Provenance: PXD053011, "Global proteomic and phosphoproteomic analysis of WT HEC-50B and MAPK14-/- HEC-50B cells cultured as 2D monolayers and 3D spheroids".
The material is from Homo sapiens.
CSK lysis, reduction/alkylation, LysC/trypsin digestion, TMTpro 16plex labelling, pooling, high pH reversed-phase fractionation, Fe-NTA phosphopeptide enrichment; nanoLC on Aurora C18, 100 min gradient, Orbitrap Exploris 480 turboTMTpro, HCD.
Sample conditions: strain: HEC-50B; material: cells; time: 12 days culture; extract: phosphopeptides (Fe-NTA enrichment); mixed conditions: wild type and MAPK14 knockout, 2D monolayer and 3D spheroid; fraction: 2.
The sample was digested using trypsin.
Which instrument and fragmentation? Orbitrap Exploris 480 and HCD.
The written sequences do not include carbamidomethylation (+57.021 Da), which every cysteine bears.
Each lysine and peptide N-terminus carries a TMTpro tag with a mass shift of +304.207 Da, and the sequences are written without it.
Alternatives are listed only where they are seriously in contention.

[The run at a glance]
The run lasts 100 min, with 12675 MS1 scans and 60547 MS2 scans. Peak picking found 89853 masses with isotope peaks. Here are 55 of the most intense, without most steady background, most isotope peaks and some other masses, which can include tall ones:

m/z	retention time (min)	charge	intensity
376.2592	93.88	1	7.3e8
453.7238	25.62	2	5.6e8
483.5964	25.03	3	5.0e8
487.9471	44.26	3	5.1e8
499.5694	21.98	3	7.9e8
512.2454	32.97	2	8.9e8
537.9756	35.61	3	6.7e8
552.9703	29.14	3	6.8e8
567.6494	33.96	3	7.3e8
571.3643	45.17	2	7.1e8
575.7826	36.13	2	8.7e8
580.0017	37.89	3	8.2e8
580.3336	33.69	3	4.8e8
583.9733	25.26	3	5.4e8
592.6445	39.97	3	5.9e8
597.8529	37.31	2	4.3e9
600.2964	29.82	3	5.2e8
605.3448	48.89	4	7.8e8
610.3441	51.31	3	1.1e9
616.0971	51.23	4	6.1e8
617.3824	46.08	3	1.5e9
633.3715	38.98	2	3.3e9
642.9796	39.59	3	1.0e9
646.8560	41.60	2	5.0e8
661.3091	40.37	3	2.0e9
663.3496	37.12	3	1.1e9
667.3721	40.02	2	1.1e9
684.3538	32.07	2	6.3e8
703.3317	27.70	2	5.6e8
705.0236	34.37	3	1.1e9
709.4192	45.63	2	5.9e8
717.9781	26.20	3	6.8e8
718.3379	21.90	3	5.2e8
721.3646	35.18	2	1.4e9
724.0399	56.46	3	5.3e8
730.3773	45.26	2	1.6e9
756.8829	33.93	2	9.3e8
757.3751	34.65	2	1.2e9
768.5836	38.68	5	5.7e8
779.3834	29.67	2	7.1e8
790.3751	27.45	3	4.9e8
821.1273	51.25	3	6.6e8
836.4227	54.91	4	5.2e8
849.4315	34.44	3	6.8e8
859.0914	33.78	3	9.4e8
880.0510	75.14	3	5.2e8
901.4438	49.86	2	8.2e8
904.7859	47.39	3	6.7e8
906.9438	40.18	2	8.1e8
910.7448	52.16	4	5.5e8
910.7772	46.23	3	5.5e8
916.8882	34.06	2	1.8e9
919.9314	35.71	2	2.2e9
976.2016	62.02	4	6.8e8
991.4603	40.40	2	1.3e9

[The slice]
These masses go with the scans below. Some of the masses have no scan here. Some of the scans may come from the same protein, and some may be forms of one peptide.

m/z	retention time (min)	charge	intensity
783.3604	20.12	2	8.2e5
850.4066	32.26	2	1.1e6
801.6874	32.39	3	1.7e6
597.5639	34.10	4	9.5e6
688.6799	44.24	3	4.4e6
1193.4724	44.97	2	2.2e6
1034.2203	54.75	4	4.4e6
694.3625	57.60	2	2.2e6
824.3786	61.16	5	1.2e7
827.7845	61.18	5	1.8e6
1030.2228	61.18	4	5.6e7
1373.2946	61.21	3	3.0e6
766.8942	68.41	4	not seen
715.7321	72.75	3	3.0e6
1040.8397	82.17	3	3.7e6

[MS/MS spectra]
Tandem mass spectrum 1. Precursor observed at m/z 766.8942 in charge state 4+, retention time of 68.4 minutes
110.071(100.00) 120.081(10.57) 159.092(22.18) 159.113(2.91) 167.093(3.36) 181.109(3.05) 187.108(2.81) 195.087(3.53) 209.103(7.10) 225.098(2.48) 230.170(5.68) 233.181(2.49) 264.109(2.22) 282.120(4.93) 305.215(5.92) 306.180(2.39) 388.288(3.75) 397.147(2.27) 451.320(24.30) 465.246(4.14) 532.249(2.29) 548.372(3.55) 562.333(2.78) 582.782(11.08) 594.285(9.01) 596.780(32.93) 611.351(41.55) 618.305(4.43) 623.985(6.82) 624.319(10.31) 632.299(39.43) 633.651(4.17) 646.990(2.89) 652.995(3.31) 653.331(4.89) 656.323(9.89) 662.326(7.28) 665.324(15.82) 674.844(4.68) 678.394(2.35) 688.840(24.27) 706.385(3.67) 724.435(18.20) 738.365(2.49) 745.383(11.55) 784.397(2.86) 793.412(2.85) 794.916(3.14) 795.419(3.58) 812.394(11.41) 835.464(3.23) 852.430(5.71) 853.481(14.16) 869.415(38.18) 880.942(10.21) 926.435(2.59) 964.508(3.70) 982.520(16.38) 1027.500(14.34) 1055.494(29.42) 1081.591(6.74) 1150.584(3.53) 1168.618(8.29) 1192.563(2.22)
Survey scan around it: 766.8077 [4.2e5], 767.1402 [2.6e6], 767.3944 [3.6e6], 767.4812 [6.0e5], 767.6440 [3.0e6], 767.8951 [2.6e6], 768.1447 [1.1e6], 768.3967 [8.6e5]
Plausible peptides: unknown

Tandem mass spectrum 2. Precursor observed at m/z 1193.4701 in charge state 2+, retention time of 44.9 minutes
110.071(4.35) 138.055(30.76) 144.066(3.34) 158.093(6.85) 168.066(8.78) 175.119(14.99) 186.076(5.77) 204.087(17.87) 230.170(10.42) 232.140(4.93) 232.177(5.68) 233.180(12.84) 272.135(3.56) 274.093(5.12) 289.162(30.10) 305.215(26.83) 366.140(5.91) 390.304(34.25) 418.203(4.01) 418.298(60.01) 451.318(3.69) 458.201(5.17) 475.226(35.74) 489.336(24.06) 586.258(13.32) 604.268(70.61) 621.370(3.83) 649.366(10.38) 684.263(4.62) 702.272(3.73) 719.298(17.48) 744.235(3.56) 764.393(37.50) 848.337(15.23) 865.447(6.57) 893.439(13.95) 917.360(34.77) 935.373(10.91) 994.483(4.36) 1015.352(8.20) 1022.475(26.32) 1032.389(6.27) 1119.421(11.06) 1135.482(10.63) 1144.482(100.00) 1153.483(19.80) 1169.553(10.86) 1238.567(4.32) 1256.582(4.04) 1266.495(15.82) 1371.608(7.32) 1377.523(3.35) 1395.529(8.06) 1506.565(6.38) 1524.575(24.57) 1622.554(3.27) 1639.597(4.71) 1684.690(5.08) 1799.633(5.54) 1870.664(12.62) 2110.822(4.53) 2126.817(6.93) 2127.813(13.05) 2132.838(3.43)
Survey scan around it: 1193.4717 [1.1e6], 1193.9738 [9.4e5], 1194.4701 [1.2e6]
Plausible peptides:
* IACDEEFSDS[Phospho]EDEGEGGR (prob. 99%)
Protein: Histone deacetylase 2 (HDAC2, Q92769)
Assignments: y1+ = 175.119; y2+ = 232.140; y3+ = 289.162; y4+ = 418.203; y5+ = 475.226; y6+ = 604.268; y7+ = 719.298; y8+ = 848.337; y14+ = 1622.554; b1+ = 418.298; b2+ = 489.336; b3+ = 649.366; b4+ = 764.393; b5+ = 893.439; b6+ = 1022.475; b7+ = 1169.553; b8+ = 1256.582; b9+ = 1371.608; y1-NH3+ = 158.093; y3-NH3+ = 272.135; y5-NH3+ = 458.201; y6-H2O+ = 586.258; y7-NH3+ = 702.272; y9-H3PO4+ = 917.360; y10-H3PO4+ = 1032.389; y11-H3PO4+ = 1119.421; y12-H3PO4+ = 1266.495; y13-H3PO4+ = 1395.529; y14-H3PO4+ = 1524.575; y15-H3PO4+ = 1639.597; y16-H3PO4+ = 1799.633; y17-H3PO4+ = 1870.664; b8-H2O+ = 1238.567; b12-H3PO4+ = 1684.690; a1+ = 390.304; a3+ = 621.370; a6+ = 994.483; prec-H3PO4++ = 1144.482; cleaved tag = 305.215

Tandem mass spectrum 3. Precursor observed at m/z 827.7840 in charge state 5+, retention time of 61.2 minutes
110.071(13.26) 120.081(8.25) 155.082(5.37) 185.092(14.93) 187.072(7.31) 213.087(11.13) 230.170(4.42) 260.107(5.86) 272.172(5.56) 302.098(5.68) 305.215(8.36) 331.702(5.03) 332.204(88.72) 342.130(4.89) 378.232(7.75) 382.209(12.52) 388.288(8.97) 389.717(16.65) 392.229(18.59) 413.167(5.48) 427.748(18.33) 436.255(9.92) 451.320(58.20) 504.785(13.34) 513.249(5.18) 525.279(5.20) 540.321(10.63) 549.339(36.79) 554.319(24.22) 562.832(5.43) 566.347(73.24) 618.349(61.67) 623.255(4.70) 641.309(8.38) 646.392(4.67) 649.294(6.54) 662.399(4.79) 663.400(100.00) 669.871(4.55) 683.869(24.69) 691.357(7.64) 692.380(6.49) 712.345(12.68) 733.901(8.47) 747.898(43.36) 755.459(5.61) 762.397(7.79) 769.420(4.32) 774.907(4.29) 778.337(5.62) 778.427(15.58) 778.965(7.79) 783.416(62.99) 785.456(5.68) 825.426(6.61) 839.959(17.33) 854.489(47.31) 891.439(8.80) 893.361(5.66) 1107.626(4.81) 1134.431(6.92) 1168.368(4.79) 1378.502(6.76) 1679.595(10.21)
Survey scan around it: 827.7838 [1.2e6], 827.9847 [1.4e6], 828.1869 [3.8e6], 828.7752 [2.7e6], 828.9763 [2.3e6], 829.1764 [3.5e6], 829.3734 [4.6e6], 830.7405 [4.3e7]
Plausible peptides:
* MLPHAPGVQMQAIPEDAVH[Oxidation]EDS[Phospho]GDEDGEDPDK isolated at M+1 (prob. 75%)
* MLPHAPGVQMQAIP[Oxidation]EDAVHEDS[Phospho]GDEDGEDPDK isolated at M+1 (prob. 15%)
Protein: Histone deacetylase 2 (HDAC2, Q92769)
Assignments for the leading candidate: y1+ = 451.320; y2+ = 566.347; y3+ = 663.400; y3++ = 332.204; y4+ = 778.427; y4++ = 389.717; b1+ = 436.255; b2+ = 549.339; b3+ = 646.392; b4++ = 392.229; b5+ = 854.489; b5++ = 427.748; b7++ = 504.785; b8+ = 1107.626; b8++ = 554.319; b9++ = 618.349; b10++ = 683.869; b11++ = 747.898; b12++ = 783.416; b13++ = 839.959; b12-NH3++ = 774.907; int. PG = 155.082; int. DP-CO = 185.092; int. DA = 187.072; int. DP = 213.087; int. QM = 260.107; int. GDE = 302.098; int. PED = 342.130; int. PGVQ = 382.209; int. PEDA = 413.167; int. PGVQM = 513.249; int. PGVQMQ = 641.309; imm. H = 110.071; cleaved tag = 305.215

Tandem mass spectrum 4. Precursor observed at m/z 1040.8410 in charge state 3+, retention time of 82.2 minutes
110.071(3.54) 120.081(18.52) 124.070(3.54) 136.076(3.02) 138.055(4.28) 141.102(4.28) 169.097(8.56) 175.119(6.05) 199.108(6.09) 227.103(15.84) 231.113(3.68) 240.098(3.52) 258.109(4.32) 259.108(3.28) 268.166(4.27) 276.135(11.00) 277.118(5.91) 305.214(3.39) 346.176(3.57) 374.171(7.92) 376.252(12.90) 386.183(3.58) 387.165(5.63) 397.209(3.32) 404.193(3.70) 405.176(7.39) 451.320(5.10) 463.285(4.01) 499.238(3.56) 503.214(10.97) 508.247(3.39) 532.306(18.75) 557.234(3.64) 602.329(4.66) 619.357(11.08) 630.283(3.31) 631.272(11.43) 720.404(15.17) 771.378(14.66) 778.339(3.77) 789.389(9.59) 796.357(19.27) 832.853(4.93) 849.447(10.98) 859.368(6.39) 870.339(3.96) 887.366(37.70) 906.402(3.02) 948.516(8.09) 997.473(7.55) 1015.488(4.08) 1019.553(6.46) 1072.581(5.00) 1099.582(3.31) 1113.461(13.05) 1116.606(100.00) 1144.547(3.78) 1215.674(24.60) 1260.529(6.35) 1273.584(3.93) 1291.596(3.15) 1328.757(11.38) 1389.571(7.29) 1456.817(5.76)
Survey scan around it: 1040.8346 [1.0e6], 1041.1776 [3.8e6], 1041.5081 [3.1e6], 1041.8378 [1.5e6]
Plausible peptides:
* ASS[Phospho]PCPEFEQFQIVPAVETPYLAR (prob. 98%)
Protein: Kinesin-like protein KIF1B (KIF1B, O60333)
Assignments: y1+ = 175.119; y5+ = 619.357; y6+ = 720.404; y7+ = 849.447; y8+ = 948.516; y9+ = 1019.553; y10+ = 1116.606; y11+ = 1215.674; y12+ = 1328.757; y13+ = 1456.817; b1+ = 376.252; b2+ = 463.285; b3+ = 630.283; b5+ = 887.366; b7+ = 1113.461; b8+ = 1260.529; b9+ = 1389.571; y5-NH3+ = 602.329; y10-NH3+ = 1099.582; b3-H3PO4+ = 532.306; b5-H3PO4+ = 789.389; b7-H3PO4+ = 1015.488; b9-H3PO4+ = 1291.596; a5+ = 859.368; int. PA-CO = 141.102; int. PA = 169.097; int. TP = 199.108; int. PE = 227.103; int. EQ-H2O = 240.098; int. EQ = 258.109; int. EF-H2O = 259.108; int. VPA = 268.166; int. QF = 276.135; int. EF = 277.118; int. PEF = 374.171; int. FEQ-H2O = 387.165; int. PAVE = 397.209; int. QFQ = 404.193; int. FEQ = 405.176; int. PEFE = 503.214; int. PEFEQ = 631.272; int. PEFEQF = 778.339; imm. F = 120.081; imm. Y = 136.076; cleaved tag = 305.214

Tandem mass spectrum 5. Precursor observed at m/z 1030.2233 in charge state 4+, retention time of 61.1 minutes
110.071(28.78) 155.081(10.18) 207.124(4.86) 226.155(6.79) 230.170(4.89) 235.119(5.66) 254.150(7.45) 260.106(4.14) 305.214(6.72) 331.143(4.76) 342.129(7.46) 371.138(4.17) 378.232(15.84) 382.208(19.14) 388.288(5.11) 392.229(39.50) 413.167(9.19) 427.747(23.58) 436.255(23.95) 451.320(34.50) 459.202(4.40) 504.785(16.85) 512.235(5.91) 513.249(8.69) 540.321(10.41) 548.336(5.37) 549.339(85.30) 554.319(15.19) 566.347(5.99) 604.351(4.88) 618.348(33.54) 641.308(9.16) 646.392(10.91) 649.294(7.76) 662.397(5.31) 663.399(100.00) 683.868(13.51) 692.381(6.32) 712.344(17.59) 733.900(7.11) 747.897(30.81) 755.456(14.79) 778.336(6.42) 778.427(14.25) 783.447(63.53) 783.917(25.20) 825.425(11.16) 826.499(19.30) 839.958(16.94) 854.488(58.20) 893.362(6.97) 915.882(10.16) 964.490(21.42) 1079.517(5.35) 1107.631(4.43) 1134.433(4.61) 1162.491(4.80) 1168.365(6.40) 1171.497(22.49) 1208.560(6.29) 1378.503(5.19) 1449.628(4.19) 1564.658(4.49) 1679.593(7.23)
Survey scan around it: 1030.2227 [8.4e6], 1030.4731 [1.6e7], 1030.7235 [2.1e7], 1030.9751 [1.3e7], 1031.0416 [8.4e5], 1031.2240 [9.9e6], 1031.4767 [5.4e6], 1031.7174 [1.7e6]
Plausible peptides:
* MLPHAPGVQMQAIPEDAVHEDS[Phospho]GDEDGEDPDK (prob. 99%)
Protein: Histone deacetylase 2 (HDAC2, Q92769)
Assignments: y1+ = 451.320; y2+ = 566.347; y3+ = 663.399; y4+ = 778.427; y6+ = 964.490; y7+ = 1079.517; y8+ = 1208.560; b1+ = 436.255; b2+ = 549.339; b3+ = 646.392; b4+ = 783.447; b4++ = 392.229; b5+ = 854.488; b5++ = 427.747; b7++ = 504.785; b8+ = 1107.631; b8++ = 554.319; b9++ = 618.348; b10++ = 683.868; b11++ = 747.897; b13++ = 839.958; y2-H2O+ = 548.336; y11-H3PO4+ = 1449.628; y12-H3PO4+ = 1564.658; y14-H3PO4++ = 915.882; y19-H3PO4++ = 1171.497; a4+ = 755.456; int. PG = 155.081; int. PH-CO = 207.124; int. PH = 235.119; int. PGV = 254.150; int. QM = 260.106; int. MQA = 331.143; int. PED = 342.129; int. PGVQ = 382.208; int. PEDA = 413.167; int. QMQA = 459.202; int. PEDAV = 512.235; int. PGVQM = 513.249; int. PGVQMQ = 641.308; int. PEDAVH = 649.294; imm. H = 110.071; cleaved tag = 305.214

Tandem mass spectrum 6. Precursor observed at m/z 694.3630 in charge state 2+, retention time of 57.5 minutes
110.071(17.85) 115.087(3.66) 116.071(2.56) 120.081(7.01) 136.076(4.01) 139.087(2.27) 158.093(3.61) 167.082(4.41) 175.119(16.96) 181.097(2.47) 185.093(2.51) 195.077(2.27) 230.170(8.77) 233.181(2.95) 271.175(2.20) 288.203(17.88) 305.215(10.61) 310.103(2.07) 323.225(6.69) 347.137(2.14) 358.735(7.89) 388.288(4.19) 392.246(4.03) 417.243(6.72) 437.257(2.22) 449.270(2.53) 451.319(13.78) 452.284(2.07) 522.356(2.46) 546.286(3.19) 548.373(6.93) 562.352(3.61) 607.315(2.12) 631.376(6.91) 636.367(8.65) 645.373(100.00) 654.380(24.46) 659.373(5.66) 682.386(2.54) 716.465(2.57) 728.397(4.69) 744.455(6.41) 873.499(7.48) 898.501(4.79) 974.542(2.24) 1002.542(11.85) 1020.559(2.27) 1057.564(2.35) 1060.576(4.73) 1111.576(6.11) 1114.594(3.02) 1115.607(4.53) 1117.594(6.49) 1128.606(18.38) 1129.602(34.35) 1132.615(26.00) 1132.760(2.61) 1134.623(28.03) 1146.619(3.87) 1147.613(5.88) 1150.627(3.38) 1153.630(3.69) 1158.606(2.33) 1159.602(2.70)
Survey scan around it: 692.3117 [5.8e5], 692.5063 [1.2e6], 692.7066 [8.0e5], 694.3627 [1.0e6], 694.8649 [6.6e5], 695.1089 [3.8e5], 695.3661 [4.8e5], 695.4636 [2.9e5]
Plausible peptides:
* SGLS[Phospho]LEELR (prob. 99%)
Protein: Kinesin-like protein KIF1B (KIF1B, O60333)
Assignments: y1+ = 175.119; y2+ = 288.203; y3+ = 417.243; y4+ = 546.286; y5+ = 659.373; b1+ = 392.246; b2+ = 449.270; b3+ = 562.352; y1-NH3+ = 158.093; y2-NH3+ = 271.175; y6-H3PO4+ = 728.397; y8-H3PO4+ = 898.501; b4-H3PO4+ = 631.376; b5-H3PO4+ = 744.455; b6-H3PO4+ = 873.499; b7-H3PO4+ = 1002.542; prec-H3PO4++ = 645.373; cleaved tag = 305.215

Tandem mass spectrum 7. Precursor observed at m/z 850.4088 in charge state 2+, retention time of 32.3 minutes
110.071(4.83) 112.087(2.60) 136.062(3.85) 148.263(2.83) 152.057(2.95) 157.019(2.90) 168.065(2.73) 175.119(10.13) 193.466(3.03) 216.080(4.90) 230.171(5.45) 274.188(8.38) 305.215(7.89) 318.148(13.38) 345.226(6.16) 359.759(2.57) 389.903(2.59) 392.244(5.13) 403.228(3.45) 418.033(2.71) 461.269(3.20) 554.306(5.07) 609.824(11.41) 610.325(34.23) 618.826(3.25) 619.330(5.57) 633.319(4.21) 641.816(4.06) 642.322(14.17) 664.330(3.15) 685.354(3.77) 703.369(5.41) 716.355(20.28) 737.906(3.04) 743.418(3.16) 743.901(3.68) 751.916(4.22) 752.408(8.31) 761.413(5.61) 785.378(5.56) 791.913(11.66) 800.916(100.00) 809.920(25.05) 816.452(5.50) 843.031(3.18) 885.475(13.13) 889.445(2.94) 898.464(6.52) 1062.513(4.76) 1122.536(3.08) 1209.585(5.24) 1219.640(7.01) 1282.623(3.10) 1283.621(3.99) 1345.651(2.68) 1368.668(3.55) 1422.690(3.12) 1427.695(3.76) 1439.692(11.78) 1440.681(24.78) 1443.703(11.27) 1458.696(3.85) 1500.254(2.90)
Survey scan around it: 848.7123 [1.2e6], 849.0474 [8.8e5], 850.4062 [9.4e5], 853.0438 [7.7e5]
Plausible peptides:
* SSSHLS[Phospho]PSEEVR isolated at M+1 (prob. 98%)
Protein: Protein TASOR 2 (TASOR2, Q5VWN6)
Assignments: y1+ = 175.119; y2+ = 274.188; y3+ = 403.228; y6+ = 716.355; b1+ = 392.244; b4+ = 703.369; b5+ = 816.452; y7-H3PO4+ = 785.378; y8-H3PO4+ = 898.464; y10-H3PO4+ = 1122.536; y11-H3PO4+ = 1209.585; b2-H2O+ = 461.269; b4-H2O+ = 685.354; b6-H3PO4+ = 885.475; b10-H3PO4++ = 664.330; prec-H3PO4++ = 800.916; imm. H = 110.071; imm. R-NH3 = 112.087; cleaved tag = 305.215

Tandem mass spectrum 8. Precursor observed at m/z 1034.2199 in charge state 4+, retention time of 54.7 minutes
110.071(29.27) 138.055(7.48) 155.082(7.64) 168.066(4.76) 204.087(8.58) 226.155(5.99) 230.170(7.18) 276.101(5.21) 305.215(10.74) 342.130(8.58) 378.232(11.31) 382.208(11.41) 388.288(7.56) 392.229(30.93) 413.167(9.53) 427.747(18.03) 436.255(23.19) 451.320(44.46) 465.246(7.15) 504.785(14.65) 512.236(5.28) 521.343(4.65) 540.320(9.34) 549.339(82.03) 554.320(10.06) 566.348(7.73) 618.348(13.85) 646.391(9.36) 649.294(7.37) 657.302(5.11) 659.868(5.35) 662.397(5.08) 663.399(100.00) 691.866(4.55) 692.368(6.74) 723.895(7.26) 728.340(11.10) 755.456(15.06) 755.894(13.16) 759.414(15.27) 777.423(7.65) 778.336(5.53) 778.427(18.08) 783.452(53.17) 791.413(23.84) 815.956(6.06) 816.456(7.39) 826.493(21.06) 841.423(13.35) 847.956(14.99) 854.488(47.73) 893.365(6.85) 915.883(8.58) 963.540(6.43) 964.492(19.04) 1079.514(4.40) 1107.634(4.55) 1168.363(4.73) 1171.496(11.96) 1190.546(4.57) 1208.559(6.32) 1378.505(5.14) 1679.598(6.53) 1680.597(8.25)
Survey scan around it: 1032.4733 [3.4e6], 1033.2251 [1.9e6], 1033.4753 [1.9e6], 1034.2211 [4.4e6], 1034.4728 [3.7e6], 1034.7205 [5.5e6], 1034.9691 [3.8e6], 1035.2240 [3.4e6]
Against scan 5, this peptide measures about 15.99 Da heavier. The peaks in common include that scan's b9++, y1+, y2+, y3+, y4+, y6+, y7+ and y8+. Moved by the same mass, divided by the ion's charge: scan 5's b10++ to 691.866, b11++ to 755.894, b13++ to 847.956.
Plausible peptides:
* MLPHAPGVQM[Oxidation]QAIPEDAVHEDS[Phospho]GDEDGEDPDK (prob. 99%)
Protein: Histone deacetylase 2 (HDAC2, Q92769)
Assignments: y1+ = 451.320; y2+ = 566.348; y3+ = 663.399; y4+ = 778.427; y6+ = 964.492; y7+ = 1079.514; y8+ = 1208.559; b1+ = 436.255; b2+ = 549.339; b3+ = 646.391; b4+ = 783.452; b4++ = 392.229; b5+ = 854.488; b5++ = 427.747; b7++ = 504.785; b8+ = 1107.634; b8++ = 554.320; b9++ = 618.348; b10++ = 691.866; b11++ = 755.894; b12++ = 791.413; b13++ = 847.956; y8-H2O+ = 1190.546; y14-H3PO4++ = 915.883; y19-H3PO4++ = 1171.496; a2+ = 521.343; a4+ = 755.456; a5+ = 826.493; int. PG = 155.082; int. QM[Oxidation] = 276.101; int. PED = 342.130; int. PGVQ = 382.208; int. PEDA = 413.167; int. PEDAV = 512.236; int. PEDAVH = 649.294; int. PGVQM[Oxidation]Q = 657.302; imm. H = 110.071; cleaved tag = 305.215; b10++ iso1 = 692.368

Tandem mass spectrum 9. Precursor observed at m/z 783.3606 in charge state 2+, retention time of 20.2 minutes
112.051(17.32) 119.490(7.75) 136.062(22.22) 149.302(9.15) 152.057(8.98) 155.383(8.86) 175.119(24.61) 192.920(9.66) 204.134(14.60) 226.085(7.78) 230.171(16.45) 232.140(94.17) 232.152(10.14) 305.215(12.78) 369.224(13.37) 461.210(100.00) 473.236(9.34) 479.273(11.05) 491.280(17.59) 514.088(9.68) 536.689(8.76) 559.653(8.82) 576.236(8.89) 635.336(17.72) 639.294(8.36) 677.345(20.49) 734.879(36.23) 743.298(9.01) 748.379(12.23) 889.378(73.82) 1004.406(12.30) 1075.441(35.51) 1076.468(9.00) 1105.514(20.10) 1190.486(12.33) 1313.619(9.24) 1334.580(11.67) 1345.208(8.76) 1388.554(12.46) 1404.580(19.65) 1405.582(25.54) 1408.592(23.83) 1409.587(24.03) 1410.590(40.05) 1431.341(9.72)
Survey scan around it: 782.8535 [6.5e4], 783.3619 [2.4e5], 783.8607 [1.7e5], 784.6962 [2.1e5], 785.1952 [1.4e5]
Plausible peptides:
* ADADAGGGADGGDGR (prob. 99%)
Protein: EKC/KEOPS complex subunit LAGE3 (LAGE3, Q14657)
Assignments: y1+ = 175.119; y2+ = 232.140; y5+ = 461.210; y6+ = 576.236; y11+ = 889.378; y12+ = 1004.406; y13+ = 1075.441; b2+ = 491.280; b4+ = 677.345; b5+ = 748.379; b10+ = 1105.514; b13+ = 1334.580; cleaved tag = 305.215

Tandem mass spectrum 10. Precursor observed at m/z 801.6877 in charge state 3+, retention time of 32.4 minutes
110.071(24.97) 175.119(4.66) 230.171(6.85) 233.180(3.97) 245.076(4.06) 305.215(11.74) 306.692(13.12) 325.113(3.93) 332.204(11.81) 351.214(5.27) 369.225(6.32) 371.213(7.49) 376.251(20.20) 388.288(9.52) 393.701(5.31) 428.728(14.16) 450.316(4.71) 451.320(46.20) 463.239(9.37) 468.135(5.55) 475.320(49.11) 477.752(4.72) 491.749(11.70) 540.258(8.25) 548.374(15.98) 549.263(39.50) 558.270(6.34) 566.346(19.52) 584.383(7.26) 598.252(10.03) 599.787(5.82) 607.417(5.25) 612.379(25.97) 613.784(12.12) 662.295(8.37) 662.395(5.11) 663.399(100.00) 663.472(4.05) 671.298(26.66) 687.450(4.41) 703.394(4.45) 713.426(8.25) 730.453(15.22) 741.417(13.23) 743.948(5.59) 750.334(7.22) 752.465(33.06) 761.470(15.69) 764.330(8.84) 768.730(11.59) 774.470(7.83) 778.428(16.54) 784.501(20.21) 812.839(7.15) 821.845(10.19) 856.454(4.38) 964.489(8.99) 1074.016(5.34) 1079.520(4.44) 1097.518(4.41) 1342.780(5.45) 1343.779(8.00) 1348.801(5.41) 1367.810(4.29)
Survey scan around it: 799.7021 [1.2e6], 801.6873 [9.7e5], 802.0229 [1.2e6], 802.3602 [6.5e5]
Compared with scan 5, the neutral mass is about 1714.82 Da lighter. Shared peaks include that scan's y1+, y2+, y3+, y4+, y6+ and y7+.
Plausible peptides:
* AVHEDS[Phospho]GDEDGEDPDK (prob. 99%)
Protein: Histone deacetylase 2 (HDAC2, Q92769)
Assignments: y1+ = 451.320; y2+ = 566.346; y3+ = 663.399; y3++ = 332.204; y4+ = 778.428; y6+ = 964.489; y7+ = 1079.520; y7++ = 540.258; y9++ = 662.295; b1+ = 376.251; b2+ = 475.320; b3+ = 612.379; b3++ = 306.692; b4+ = 741.417; b4++ = 371.213; b5+ = 856.454; b5++ = 428.728; b8++ = 598.252; b6-H3PO4++ = 463.239; b7-H3PO4++ = 491.749; b8-H3PO4+ = 1097.518; b8-H3PO4++ = 549.263; b9-H3PO4++ = 613.784; b10-H3PO4++ = 671.298; b12-H3PO4++ = 764.330; b13-H3PO4++ = 821.845; a3+ = 584.383; a4+ = 713.426; int. ED = 245.076; imm. H = 110.071; cleaved tag = 305.215

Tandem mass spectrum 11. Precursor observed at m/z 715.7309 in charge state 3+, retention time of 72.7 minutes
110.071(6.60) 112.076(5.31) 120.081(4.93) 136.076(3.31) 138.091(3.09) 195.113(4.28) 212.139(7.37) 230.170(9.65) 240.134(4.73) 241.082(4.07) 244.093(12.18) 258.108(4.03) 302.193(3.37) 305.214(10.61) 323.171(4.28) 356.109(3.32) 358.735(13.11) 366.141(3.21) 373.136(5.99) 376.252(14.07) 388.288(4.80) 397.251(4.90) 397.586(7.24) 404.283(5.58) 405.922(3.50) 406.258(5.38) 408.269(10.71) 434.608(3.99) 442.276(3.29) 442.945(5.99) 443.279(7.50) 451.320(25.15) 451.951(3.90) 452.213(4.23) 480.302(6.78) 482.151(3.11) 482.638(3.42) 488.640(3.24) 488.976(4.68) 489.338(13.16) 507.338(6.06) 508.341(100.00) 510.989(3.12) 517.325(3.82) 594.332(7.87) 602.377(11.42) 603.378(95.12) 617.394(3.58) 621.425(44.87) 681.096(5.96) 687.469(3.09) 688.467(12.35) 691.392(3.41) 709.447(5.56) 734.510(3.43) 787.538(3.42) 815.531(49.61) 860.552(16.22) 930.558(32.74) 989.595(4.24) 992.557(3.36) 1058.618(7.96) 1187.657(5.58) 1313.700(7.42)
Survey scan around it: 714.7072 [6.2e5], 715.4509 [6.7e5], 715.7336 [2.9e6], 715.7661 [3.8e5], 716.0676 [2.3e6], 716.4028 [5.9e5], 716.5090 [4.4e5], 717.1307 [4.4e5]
Plausible peptides:
* ALNIVDQEGS[Phospho]LLGK (prob. 99%)
Protein: SURP and G-patch domain-containing protein 2 (SUGP2, Q8IX01)
Assignments: y1+ = 451.320; y2+ = 508.341; y3+ = 621.425; y4+ = 734.510; b1+ = 376.252; b2+ = 489.338; b3+ = 603.378; b5+ = 815.531; b6+ = 930.558; b7+ = 1058.618; b8+ = 1187.657; y6-H3PO4+ = 860.552; y7-H3PO4+ = 989.595; b10-H3PO4+ = 1313.700; a5+ = 787.538; int. DQ = 244.093; int. QE = 258.108; int. DQE = 373.136; cleaved tag = 305.214

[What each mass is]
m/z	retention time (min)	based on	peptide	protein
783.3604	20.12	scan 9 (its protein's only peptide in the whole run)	ADADAGGGADGGDGR	LAGE3 (rests on one peptide)
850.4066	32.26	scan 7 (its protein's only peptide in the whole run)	SSSHLS[Phospho]PSEEVR isolated at M+1	TASOR2 (rests on one peptide)
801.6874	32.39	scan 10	AVHEDS[Phospho]GDEDGEDPDK	HDAC2
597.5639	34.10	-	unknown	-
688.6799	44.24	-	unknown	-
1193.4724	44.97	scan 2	IACDEEFSDS[Phospho]EDEGEGGR	HDAC2
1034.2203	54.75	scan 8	MLPHAPGVQM[Oxidation]QAIPEDAVHEDS[Phospho]GDEDGEDPDK	HDAC2
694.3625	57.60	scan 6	SGLS[Phospho]LEELR	KIF1B
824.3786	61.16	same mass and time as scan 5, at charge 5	MLPHAPGVQMQAIPEDAVHEDS[Phospho]GDEDGEDPDK	HDAC2
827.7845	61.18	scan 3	MLPHAPGVQMQAIPEDAVH[Oxidation]EDS[Phospho]GDEDGEDPDK isolated at M+1 (site uncertain)	HDAC2
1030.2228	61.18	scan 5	MLPHAPGVQMQAIPEDAVHEDS[Phospho]GDEDGEDPDK	HDAC2
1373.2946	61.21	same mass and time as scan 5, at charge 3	MLPHAPGVQMQAIPEDAVHEDS[Phospho]GDEDGEDPDK	HDAC2
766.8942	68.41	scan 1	unknown	-
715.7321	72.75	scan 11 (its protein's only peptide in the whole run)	ALNIVDQEGS[Phospho]LLGK	SUGP2 (rests on one peptide)
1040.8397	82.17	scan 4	ASS[Phospho]PCPEFEQFQIVPAVETPYLAR	KIF1B

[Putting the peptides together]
- Scans 2, 3, 5, 8 and 10: 3 peptides of Histone deacetylase 2 (HDAC2, Q92769). These scans cover residues 373-404 and 415-432 of its 488 residues.
- Scans 4 and 6: 2 peptides of Kinesin-like protein KIF1B (KIF1B, O60333). These scans cover residues 1054-1062 and 1657-1680 of its 1816 residues.